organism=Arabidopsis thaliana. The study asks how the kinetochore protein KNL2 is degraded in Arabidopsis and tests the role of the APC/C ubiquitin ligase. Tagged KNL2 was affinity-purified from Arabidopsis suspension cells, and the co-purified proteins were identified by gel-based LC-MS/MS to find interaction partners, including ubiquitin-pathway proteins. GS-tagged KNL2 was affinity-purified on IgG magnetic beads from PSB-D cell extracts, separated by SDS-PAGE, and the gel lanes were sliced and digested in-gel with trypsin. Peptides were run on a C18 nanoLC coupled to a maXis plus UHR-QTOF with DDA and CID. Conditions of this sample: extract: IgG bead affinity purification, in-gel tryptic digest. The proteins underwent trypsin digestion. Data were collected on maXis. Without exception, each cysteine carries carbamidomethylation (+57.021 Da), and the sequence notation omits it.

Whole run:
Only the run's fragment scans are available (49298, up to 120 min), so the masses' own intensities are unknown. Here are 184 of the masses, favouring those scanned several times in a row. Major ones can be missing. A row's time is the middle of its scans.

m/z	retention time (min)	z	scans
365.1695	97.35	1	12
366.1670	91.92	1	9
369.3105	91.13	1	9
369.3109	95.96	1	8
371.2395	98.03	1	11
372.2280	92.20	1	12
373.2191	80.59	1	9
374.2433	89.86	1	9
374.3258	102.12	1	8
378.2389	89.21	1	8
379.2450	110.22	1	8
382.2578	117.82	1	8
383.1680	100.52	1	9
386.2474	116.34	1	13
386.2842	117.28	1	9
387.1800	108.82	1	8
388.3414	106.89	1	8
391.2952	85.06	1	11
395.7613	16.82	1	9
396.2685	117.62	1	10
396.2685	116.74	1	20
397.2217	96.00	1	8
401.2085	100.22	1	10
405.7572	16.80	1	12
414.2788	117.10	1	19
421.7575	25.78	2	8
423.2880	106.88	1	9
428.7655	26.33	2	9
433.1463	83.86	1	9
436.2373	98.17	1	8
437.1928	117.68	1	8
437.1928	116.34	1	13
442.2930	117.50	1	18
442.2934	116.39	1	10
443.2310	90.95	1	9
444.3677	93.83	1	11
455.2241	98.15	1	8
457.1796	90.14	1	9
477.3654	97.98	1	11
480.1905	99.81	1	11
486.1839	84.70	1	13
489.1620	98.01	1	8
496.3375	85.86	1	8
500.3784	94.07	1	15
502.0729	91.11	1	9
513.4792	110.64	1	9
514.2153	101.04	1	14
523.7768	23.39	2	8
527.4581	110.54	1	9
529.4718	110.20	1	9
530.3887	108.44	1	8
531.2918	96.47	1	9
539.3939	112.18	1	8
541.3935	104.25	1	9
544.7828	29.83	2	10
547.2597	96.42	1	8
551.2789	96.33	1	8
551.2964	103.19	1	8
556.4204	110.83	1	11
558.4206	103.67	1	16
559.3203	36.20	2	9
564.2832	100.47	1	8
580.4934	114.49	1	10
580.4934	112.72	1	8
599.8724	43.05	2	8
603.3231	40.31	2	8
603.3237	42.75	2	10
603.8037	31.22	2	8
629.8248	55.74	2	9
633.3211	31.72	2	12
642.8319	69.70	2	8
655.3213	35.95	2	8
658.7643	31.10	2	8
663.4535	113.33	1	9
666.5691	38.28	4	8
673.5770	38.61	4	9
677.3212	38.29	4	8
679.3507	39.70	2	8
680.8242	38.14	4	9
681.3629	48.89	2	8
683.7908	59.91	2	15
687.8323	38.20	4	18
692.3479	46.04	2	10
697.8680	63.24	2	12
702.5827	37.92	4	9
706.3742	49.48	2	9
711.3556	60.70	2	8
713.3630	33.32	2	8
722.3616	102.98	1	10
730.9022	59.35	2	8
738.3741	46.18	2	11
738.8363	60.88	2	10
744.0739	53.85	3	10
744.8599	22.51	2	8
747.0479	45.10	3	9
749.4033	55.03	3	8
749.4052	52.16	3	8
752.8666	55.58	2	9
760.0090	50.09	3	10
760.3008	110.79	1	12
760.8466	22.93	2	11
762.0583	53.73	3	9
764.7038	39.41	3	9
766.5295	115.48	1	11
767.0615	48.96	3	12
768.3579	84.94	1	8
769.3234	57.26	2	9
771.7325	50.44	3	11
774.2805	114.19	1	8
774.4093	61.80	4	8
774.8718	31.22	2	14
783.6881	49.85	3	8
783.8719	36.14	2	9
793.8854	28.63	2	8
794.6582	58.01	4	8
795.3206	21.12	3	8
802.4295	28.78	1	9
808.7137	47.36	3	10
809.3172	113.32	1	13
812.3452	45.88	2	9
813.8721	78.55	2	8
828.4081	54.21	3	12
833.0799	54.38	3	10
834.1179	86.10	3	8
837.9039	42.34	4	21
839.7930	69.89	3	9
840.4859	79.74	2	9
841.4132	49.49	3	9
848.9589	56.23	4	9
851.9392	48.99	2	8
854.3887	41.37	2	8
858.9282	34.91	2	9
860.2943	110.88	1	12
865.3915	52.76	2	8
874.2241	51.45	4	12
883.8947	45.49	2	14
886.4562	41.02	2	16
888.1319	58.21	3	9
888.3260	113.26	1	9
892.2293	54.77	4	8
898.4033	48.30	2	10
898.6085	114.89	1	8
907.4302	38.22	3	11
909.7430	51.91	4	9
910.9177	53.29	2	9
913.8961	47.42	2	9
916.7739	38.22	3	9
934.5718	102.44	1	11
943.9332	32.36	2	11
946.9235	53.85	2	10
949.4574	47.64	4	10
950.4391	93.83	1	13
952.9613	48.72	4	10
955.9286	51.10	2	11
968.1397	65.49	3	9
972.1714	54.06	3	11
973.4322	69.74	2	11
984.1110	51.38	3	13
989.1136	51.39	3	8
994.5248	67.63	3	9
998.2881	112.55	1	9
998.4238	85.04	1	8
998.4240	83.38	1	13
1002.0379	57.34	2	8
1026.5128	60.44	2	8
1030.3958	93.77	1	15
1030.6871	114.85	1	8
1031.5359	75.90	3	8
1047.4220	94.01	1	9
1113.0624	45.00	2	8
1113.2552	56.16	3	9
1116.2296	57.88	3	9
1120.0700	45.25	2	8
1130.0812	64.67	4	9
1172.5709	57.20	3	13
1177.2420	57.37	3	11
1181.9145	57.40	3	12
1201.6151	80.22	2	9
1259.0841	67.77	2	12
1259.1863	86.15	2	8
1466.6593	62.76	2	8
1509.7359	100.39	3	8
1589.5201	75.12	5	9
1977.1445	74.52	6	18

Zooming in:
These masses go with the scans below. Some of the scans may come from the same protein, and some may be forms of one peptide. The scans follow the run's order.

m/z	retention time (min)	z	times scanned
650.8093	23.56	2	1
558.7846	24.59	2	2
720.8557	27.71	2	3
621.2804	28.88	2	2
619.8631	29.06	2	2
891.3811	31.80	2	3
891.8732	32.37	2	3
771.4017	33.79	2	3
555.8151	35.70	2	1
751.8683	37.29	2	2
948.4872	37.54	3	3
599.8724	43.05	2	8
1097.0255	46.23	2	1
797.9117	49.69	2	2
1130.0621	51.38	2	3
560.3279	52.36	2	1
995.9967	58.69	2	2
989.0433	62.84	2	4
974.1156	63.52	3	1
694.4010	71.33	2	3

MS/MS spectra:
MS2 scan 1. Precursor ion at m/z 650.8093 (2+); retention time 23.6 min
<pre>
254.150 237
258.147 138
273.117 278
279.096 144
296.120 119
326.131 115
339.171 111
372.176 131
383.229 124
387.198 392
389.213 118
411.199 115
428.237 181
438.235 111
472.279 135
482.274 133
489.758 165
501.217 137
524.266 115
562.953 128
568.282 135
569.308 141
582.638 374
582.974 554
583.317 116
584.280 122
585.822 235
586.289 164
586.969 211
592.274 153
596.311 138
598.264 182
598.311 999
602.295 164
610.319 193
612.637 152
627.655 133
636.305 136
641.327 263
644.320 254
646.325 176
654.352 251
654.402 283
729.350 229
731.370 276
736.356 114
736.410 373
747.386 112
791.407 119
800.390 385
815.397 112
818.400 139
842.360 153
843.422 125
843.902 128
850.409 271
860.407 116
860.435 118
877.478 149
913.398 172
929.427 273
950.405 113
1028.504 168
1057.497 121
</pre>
Sequence: SGQVEANLDPDR - high, 90%
Explained peaks:
387.198 y3
729.350 y6
800.390 y7
929.427 y8
1028.504 y9
273.117 b3

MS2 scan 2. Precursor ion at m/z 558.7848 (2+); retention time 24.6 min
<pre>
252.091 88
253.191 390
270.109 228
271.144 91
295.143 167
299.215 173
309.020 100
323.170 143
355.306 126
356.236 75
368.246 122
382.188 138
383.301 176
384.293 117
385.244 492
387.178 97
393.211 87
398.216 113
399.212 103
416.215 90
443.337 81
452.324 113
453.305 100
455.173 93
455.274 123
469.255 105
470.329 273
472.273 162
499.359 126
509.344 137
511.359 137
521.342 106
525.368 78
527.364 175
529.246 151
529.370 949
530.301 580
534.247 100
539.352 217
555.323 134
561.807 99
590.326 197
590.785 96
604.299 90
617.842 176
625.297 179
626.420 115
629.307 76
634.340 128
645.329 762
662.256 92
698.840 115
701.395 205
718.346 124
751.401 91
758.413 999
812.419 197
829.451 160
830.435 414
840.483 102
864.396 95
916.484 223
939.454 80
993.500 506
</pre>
Sequence: EASALDLQNR - very high, 99%
Explained peaks:
530.301 y4
645.329 y5
323.170 y5 2+
758.413 y6
829.451 y7
916.484 y8
399.212 y3-H2O
812.419 y7-NH3
270.109 b3-H2O

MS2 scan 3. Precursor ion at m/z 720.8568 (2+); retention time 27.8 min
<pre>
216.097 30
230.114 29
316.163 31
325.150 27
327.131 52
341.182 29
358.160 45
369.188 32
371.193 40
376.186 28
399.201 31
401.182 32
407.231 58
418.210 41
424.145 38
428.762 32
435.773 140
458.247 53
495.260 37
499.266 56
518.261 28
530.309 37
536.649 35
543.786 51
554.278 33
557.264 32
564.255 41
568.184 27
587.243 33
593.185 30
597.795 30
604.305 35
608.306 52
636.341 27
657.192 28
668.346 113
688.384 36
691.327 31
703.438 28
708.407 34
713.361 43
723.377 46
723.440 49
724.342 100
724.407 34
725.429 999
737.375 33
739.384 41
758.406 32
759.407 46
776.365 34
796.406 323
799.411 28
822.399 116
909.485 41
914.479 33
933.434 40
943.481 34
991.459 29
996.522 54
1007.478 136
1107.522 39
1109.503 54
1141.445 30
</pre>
Sequence: LDESSLGAHLNER - very high, 99%
Explained peaks:
668.346 y5
739.384 y6
796.406 y7
909.485 y8
996.522 y9
358.160 b3
401.182 y3-NH3
597.795 y11-H2O 2+
Further peaks fit a co-eluting peptide: VSFTGQGETQLM(ox)K/2 at m/z 721.35, with y3 407.231, y5 636.341, y7 822.399, y9 1007.478

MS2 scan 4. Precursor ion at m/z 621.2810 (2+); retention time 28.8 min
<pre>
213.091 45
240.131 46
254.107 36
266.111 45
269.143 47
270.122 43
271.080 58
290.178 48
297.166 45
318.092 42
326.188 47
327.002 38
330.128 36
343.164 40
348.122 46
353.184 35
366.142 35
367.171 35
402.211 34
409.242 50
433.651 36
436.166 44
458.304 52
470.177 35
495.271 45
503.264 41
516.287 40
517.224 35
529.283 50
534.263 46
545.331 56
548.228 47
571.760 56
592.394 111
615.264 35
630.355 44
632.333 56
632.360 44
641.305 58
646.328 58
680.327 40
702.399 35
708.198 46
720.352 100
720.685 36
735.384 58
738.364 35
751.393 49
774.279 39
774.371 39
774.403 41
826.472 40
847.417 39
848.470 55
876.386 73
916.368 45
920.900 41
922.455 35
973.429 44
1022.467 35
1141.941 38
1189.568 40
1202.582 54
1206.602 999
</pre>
Sequence: SDDEYSVIADK - high, 90%
Explained peaks:
545.331 y5
632.360 y6
318.092 b3
1022.467 y9-NH3

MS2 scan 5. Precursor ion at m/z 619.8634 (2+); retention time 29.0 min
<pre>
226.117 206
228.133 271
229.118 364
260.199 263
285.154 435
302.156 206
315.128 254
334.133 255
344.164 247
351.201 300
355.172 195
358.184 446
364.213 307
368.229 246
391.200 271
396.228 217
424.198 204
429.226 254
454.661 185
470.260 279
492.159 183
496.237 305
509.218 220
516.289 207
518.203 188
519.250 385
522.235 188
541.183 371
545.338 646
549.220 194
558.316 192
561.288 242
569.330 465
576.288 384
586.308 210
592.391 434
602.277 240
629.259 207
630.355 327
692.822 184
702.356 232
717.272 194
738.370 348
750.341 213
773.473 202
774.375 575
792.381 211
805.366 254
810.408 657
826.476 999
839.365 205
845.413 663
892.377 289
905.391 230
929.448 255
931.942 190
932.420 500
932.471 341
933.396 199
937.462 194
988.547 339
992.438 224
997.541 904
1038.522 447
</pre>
Sequence: KLGNPVAGVIDR - high, 90%
Explained peaks:
630.355 y6
826.476 y8
997.541 y10
396.228 b4-NH3

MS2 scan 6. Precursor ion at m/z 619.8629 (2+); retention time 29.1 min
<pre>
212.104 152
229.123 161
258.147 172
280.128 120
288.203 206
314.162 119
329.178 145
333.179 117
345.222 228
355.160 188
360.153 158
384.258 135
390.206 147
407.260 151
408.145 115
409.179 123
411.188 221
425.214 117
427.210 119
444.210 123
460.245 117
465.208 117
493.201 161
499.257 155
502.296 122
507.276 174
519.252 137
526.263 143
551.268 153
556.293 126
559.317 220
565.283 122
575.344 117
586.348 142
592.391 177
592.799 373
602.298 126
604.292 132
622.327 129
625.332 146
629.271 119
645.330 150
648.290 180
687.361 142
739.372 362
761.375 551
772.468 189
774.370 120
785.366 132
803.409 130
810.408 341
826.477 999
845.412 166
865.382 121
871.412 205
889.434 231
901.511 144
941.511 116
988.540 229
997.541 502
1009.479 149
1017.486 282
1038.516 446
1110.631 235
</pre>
Sequence: KLGNPVAGVIDR - high, 90%
Explained peaks:
502.296 y4
559.317 y5
826.477 y8
997.541 y10
1110.631 y11

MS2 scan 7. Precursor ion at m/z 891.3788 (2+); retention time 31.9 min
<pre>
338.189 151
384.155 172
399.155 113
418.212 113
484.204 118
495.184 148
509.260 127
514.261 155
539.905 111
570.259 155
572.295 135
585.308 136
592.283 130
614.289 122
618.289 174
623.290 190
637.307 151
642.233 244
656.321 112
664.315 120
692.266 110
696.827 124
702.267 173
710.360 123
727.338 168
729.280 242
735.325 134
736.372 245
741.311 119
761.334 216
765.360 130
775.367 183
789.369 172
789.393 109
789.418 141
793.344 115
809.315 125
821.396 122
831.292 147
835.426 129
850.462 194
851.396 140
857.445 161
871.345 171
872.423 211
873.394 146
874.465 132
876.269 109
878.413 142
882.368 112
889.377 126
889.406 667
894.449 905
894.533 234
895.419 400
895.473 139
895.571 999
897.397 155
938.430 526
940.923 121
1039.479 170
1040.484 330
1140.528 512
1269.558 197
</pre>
Sequence: GYYEETTSDINGNYR - very high, 99%
Explained peaks:
623.290 y5
736.372 y6
851.396 y7
938.430 y8
1039.479 y9
1140.528 y10
1269.558 y11
384.155 b3
642.233 b5
495.184 b4-H2O
882.368 parent-H2O 2+

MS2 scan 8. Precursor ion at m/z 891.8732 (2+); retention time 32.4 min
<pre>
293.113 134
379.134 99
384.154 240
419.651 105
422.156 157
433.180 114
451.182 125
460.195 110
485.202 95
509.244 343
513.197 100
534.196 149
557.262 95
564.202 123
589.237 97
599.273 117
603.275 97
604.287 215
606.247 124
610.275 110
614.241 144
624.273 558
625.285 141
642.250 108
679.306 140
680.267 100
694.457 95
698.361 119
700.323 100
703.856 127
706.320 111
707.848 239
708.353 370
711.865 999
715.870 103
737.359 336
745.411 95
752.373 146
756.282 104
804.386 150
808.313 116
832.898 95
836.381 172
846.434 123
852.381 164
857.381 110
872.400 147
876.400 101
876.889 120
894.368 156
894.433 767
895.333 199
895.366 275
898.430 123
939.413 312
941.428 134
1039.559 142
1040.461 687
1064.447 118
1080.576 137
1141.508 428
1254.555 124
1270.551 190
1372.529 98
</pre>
Relative to scan 7, the neutral mass is about 0.99 Da heavier. Shared peaks include scan 7's b3. Shifted by that mass: scan 7's y5 to 624.273, y6 to 737.359, y7 to 852.381, y8 to 939.413, y9 to 1040.461.
Sequence: GYYEETTSDIN(deam)GNYR - very high, 99%
Explained peaks:
509.244 y4
624.273 y5
737.359 y6
852.381 y7
939.413 y8
1040.461 y9
1141.508 y10
1270.551 y11
384.154 b3
513.197 b4
485.202 a4
422.156 internal YEE

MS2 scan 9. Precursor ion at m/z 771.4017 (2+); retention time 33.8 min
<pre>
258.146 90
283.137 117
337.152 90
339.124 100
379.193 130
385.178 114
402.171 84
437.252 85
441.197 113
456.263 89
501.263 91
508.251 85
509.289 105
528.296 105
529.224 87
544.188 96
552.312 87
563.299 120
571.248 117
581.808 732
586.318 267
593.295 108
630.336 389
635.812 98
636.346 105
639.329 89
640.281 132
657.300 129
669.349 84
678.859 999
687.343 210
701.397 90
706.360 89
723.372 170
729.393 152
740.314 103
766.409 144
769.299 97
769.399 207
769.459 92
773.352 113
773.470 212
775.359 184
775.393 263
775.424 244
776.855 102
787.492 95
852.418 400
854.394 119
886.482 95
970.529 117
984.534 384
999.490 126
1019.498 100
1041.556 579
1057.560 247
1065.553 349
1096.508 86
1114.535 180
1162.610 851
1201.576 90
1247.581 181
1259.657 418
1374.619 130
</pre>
Sequence: ANPPPPTTVDYITR - high, 90%
Explained peaks:
552.312 y4
766.409 y6
1065.553 y9
1162.610 y10
581.808 y10 2+
1259.657 y11
630.336 y11 2+
678.859 y12 2+
283.137 b3

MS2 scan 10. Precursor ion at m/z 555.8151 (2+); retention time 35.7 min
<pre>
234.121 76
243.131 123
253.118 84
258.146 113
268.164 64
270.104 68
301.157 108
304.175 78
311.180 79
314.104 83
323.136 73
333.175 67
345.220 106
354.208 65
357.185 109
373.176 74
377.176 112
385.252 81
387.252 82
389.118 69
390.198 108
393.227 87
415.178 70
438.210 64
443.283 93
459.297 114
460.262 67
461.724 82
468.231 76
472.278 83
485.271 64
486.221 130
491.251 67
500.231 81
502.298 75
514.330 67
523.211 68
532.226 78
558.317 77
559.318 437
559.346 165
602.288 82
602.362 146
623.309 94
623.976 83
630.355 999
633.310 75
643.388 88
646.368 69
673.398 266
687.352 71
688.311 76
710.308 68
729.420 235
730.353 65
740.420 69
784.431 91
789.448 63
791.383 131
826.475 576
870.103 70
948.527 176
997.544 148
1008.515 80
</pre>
Compared with scan 6, this peptide measures about 128.10 Da lighter. Recurring here: scan 6's y4, y5, y8 and y10.
Sequence: LGNPVAGVIDR - very high, 99%
Explained peaks:
502.298 y4
559.318 y5
630.355 y6
729.420 y7
826.475 y8
997.544 y10
485.271 y4-NH3
268.164 internal PVA

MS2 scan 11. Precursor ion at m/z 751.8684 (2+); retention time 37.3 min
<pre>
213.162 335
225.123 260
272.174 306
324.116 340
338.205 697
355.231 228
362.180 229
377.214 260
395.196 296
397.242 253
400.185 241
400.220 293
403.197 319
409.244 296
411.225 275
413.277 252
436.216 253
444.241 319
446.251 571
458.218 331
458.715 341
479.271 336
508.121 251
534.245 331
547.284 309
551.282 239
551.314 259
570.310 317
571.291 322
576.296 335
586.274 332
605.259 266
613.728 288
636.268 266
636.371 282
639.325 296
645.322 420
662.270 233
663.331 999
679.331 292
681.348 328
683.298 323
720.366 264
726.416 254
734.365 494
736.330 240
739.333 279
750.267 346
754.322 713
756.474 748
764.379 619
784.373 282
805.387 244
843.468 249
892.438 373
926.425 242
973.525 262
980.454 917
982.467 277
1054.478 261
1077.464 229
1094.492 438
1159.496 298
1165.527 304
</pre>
Sequence: (pyro)-QILANDTTSESGGVK - very high, 99%
Explained peaks:
576.296 y6
663.331 y7
764.379 y8
980.454 y10
1094.492 y11
1165.527 y12
225.123 b2
338.205 b3
409.244 b4
645.322 y7-H2O
1077.464 y11-NH3

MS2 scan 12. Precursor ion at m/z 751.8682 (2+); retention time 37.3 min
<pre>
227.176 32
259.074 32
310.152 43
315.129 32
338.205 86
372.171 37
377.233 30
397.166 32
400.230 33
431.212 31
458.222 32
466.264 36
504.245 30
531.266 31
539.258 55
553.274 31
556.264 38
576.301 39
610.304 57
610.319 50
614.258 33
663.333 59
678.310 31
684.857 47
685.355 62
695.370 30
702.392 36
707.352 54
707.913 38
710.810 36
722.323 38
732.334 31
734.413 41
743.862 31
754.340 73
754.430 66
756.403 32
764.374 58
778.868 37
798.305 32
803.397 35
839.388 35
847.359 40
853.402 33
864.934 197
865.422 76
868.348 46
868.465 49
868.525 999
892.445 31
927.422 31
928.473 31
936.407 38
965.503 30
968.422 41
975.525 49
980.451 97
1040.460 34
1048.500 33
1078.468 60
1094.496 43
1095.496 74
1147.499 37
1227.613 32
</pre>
Same precursor as scan 11 and at about the same time. Recurring here: that scan's b3, y6, y7, y8, y10 and y11.
Sequence: (pyro)-QILANDTTSESGGVK - high, 90%
Explained peaks:
576.301 y6
663.333 y7
764.374 y8
865.422 y9
980.451 y10
1094.496 y11
338.205 b3
722.323 b7-NH3

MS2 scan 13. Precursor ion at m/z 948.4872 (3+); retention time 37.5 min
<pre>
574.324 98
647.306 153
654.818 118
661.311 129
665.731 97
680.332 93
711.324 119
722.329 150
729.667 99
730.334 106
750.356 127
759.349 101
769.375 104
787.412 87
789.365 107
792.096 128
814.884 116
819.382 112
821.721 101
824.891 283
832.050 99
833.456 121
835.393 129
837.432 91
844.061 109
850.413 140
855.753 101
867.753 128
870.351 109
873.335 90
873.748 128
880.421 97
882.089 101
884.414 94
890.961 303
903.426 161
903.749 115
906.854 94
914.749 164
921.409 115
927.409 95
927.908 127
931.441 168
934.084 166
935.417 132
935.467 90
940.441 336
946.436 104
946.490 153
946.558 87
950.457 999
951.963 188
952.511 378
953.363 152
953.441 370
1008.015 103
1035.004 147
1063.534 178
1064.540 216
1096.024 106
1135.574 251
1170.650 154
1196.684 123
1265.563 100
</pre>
Sequence: TPYLVLSGHVKPGQTSDPQSGFATVEK - low, 60%; or none of these - low, 40%
Explained peaks:
1063.534 y10
824.891 y16 2+
1135.574 y22 2+
574.324 b5
833.456 b16 2+
890.961 b17 2+
880.421 y17-NH3 2+
1064.540 y10 13C

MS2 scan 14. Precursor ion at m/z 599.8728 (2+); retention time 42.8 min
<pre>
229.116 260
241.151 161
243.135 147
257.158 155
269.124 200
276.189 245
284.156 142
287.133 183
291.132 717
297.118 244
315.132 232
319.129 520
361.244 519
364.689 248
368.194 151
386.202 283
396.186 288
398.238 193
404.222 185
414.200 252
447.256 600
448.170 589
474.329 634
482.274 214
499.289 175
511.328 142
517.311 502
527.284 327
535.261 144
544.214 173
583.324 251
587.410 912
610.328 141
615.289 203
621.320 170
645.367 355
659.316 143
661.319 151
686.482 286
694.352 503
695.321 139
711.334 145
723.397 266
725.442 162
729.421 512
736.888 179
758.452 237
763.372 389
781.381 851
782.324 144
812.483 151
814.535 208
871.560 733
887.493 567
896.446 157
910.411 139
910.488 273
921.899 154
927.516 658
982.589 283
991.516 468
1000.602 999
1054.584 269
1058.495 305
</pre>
Sequence: VVEGGAVILTLK - very high, 99%
Explained peaks:
361.244 y3
474.329 y4
587.410 y5
686.482 y6
814.535 y8
871.560 y9
1000.602 y10
982.589 y10-H2O
315.132 internal EGGA

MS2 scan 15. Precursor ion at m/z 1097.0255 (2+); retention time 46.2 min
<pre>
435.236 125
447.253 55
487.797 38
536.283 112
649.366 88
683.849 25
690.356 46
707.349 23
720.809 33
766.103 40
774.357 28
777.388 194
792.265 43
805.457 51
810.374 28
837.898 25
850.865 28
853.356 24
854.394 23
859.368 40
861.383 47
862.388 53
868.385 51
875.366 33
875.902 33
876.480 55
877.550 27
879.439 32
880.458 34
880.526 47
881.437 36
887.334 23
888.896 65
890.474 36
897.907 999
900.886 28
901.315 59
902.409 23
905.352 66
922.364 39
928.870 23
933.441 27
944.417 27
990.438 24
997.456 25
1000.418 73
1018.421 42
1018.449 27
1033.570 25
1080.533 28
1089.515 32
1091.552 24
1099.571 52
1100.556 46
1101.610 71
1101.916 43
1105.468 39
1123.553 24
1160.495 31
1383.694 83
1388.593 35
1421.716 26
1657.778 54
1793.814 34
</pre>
Sequence: LTANDCVQEEDIGVITPYR - high, 90%
Explained peaks:
435.236 y3
536.283 y4
649.366 y5
805.457 y7
1033.570 y9
1793.814 y15
774.357 b7
902.409 b8
1160.495 b10
1388.593 b12
1657.778 b15
888.896 y15-NH3 2+

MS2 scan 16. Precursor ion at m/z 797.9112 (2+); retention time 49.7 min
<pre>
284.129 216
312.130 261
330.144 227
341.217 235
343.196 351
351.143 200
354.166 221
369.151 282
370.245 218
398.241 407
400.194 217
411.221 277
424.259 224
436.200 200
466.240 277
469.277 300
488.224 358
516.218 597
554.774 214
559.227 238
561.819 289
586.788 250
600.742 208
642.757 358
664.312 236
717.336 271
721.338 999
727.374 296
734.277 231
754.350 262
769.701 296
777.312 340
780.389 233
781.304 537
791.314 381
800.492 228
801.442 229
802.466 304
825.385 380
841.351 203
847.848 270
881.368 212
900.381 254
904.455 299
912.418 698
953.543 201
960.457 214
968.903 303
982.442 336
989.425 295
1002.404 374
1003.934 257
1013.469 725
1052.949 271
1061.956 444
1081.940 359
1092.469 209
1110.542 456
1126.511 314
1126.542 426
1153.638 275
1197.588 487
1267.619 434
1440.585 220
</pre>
Sequence: AAALAALTSAFNSSSGR - high, 90%
Explained peaks:
754.350 y7
825.385 y8
912.418 y9
1013.469 y10
1126.542 y11
1197.588 y12
398.241 b5
469.277 b6
554.774 y11-H2O 2+
370.245 a5

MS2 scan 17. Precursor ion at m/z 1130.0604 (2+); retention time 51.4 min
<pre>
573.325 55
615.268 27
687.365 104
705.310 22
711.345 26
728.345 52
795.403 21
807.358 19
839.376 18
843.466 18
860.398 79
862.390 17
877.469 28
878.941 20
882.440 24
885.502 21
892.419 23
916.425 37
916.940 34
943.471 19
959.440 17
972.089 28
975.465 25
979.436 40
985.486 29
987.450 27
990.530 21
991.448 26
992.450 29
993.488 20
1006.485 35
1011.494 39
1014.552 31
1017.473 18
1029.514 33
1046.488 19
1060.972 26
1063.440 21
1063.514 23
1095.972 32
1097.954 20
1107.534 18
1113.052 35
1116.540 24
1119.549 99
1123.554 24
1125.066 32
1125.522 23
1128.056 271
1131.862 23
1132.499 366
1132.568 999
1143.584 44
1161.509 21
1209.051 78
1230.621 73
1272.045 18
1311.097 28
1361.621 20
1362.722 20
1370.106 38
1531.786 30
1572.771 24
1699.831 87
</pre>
Sequence: EVEEQISTLSEEVVNPTVEK - high, 90%
Explained peaks:
573.325 y5
687.365 y6
885.502 y8
1014.552 y9
1143.584 y10
1230.621 y11
1531.786 y14
615.268 b5
728.345 b6
916.425 b8
1029.514 b9
1116.540 b10
1572.771 b14
1011.494 b9-H2O

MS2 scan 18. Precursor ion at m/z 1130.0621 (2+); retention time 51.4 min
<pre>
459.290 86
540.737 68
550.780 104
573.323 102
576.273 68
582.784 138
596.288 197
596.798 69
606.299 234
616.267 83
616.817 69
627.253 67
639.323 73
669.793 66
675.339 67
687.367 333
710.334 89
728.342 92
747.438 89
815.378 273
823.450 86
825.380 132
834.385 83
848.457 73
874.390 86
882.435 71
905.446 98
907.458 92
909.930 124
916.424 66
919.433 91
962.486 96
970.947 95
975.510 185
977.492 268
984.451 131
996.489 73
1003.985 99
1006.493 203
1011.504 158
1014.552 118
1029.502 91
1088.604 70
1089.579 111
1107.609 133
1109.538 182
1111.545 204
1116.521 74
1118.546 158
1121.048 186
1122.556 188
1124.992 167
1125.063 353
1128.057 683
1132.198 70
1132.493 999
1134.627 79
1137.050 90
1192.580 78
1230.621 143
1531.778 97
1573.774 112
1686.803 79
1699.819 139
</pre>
Same precursor as scan 17 and at about the same time. Recurring here: scan 17's b6, b8, b9, y5, y6, y9, y11 and y14.
Sequence: EVEEQISTLSEEVVNPTVEK - high, 90%
Explained peaks:
573.323 y5
687.367 y6
1014.552 y9
1230.621 y11
1531.778 y14
728.342 b6
815.378 b7
916.424 b8
1029.502 b9
1686.803 b15
710.334 b6-H2O
1011.504 b9-H2O
1121.048 parent-H2O 2+

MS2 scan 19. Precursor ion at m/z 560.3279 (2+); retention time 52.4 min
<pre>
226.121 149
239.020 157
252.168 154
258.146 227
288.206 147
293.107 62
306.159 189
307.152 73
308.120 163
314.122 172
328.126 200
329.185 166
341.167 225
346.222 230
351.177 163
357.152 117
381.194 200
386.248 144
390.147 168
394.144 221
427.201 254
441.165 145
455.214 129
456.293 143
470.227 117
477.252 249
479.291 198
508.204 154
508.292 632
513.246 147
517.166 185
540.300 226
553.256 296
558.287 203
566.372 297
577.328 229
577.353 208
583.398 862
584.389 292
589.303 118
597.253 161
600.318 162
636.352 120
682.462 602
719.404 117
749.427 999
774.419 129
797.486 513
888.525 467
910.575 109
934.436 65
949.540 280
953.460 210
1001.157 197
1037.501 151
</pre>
Sequence: GISILQSFVR - moderate, 80%; or none of these - very low, 20%
Explained peaks:
508.292 y4
636.352 y5
749.427 y6
949.540 y8
258.146 b3

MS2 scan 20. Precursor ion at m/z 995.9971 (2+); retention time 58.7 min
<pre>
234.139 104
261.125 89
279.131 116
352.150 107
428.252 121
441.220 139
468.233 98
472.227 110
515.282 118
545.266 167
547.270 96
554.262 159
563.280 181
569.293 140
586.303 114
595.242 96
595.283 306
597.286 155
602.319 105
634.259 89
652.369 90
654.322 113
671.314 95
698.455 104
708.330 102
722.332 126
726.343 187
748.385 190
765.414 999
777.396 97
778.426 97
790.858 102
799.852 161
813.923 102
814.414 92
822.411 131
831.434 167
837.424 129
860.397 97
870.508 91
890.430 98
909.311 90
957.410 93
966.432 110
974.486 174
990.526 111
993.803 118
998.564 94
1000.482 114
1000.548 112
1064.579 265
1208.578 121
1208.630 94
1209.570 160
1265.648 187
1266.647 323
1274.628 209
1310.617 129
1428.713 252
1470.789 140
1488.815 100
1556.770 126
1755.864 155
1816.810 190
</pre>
Sequence: VFTSQYGGSWIPVFSTSK - high, 90%
Explained peaks:
569.293 y5
765.414 y7
1064.579 y9
1208.630 y11
1265.648 y12
1428.713 y13
1556.770 y14
822.411 y15 2+
563.280 b5
726.343 b6
748.385 y7-NH3
545.266 b5-H2O
708.330 b6-H2O
1208.578 b11-H2O

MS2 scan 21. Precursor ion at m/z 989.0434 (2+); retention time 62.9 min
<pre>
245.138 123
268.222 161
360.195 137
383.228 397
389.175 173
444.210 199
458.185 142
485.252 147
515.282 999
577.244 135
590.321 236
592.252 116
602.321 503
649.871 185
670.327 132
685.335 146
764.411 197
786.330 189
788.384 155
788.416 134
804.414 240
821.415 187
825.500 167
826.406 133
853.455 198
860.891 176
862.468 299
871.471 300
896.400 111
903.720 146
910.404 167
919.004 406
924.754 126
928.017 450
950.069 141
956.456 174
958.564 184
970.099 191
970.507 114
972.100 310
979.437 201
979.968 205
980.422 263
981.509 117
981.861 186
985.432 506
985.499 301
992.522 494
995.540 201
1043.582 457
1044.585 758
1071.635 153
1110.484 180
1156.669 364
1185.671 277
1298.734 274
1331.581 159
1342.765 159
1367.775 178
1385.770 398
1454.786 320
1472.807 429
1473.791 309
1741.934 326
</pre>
Sequence: LM(ox)VFQSVLPSVGIGALSSR - high, 90%
Explained peaks:
590.321 y6
1043.582 y11
1156.669 y12
1342.765 y14
360.195 b3
821.415 b7

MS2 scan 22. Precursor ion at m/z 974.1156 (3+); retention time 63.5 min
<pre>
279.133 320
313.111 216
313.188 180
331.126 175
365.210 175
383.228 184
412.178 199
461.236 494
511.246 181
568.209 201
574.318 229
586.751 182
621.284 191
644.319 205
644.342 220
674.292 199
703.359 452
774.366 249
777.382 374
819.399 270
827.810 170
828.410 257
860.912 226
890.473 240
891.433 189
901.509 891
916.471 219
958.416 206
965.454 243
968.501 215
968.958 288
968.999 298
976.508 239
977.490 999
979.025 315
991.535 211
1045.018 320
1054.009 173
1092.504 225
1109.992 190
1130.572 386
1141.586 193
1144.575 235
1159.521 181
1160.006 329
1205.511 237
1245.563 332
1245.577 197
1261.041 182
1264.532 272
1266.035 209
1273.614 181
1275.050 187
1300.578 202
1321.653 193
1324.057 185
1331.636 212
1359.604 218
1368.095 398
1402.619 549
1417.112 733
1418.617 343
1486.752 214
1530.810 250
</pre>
Sequence: DQSVLTDGDVNNEIDM(ox)LENVEIGEQK - low, 60%; or none of these - low, 40%
Explained peaks:
461.236 y4
574.318 y5
703.359 y6
916.471 y8
331.126 b3
644.319 b6
1141.586 y10-NH3
313.111 b3-H2O
412.178 b4-H2O

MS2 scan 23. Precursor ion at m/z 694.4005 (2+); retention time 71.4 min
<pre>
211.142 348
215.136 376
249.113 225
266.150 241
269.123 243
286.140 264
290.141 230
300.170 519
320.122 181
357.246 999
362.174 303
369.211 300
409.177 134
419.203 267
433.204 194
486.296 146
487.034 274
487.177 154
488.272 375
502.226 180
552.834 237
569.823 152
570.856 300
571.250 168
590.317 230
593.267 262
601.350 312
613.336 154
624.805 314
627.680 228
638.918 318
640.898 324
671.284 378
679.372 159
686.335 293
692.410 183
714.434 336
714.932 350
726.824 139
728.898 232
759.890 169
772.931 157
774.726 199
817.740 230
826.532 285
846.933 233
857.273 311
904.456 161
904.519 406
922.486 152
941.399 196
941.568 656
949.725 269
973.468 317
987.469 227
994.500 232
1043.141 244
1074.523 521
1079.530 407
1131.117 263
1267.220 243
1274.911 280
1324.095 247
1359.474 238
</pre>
Sequence: LWFDVASLVPLK - high, 90%
Explained peaks:
357.246 y3
826.532 y8
941.568 y9
300.170 b2

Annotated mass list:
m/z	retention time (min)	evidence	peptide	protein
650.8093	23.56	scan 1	SGQVEANLDPDR	VIII-1
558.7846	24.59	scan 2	EASALDLQNR	DOT2
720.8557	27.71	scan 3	LDESSLGAHLNER	CCHC-type domain-containing protein (A0A5S9YCR3)
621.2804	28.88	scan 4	SDDEYSVIADK	SDE3
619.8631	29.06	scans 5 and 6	KLGNPVAGVIDR	CCHC-type domain-containing protein (A0A5S9YCR3)
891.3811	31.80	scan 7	GYYEETTSDINGNYR	hypothetical protein (A0A7G2EWY5)
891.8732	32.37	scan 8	GYYEETTSDIN(deam)GNYR	hypothetical protein (A0A7G2EWY5)
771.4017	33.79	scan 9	ANPPPPTTVDYITR	SEC24B
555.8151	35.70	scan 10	LGNPVAGVIDR	CCHC-type domain-containing protein (A0A5S9YCR3)
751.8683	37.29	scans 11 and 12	(pyro)-QILANDTTSESGGVK	CCHC-type domain-containing protein (A0A5S9YCR3)
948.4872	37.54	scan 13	TPYLVLSGHVKPGQTSDPQSGFATVEK (uncertain)	DOT2, if the peptide is right
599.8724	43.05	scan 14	VVEGGAVILTLK	DOT2
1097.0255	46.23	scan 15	LTANDCVQEEDIGVITPYR	SDE3
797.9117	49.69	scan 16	AAALAALTSAFNSSSGR	VLN3
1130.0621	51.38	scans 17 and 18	EVEEQISTLSEEVVNPTVEK	Uncharacterized protein T21H19_130 (Q9LF07)
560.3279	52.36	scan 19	GISILQSFVR (uncertain)	VIII-1, if the peptide is right
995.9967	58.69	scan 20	VFTSQYGGSWIPVFSTSK	EOL1
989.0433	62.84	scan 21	LM(ox)VFQSVLPSVGIGALSSR	SEC24B
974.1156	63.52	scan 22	DQSVLTDGDVNNEIDM(ox)LENVEIGEQK (uncertain)	DOT2, if the peptide is right
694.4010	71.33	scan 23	LWFDVASLVPLK	hypothetical protein (A0A7G2F0P1)

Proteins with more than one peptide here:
- Scans 2 and 14: 2 peptides of SART-1 family protein DOT2 (DOT2, Q9LFE0). These scans cover residues 172-181 and 259-270 of its 820 residues. Scans 13 and 22 may belong here too.
- Scans 3, 5, 6, 10, 11 and 12: 4 peptides of CCHC-type domain-containing protein (C24_LOCUS25068, A0A5S9YCR3). These scans cover residues 293-307, 427-438 and 668-680 of its 1080 residues.
- Scans 4 and 15: 2 peptides of Probable RNA helicase SDE3 (SDE3, Q8GYD9). These scans cover residues 8-18 and 698-716 of its 1002 residues.
- Scans 9 and 21: 2 peptides of Protein transport protein SEC24 B (SEC24B, Q9M291). These scans cover residues 359-372 and 638-656 of its 1096 residues.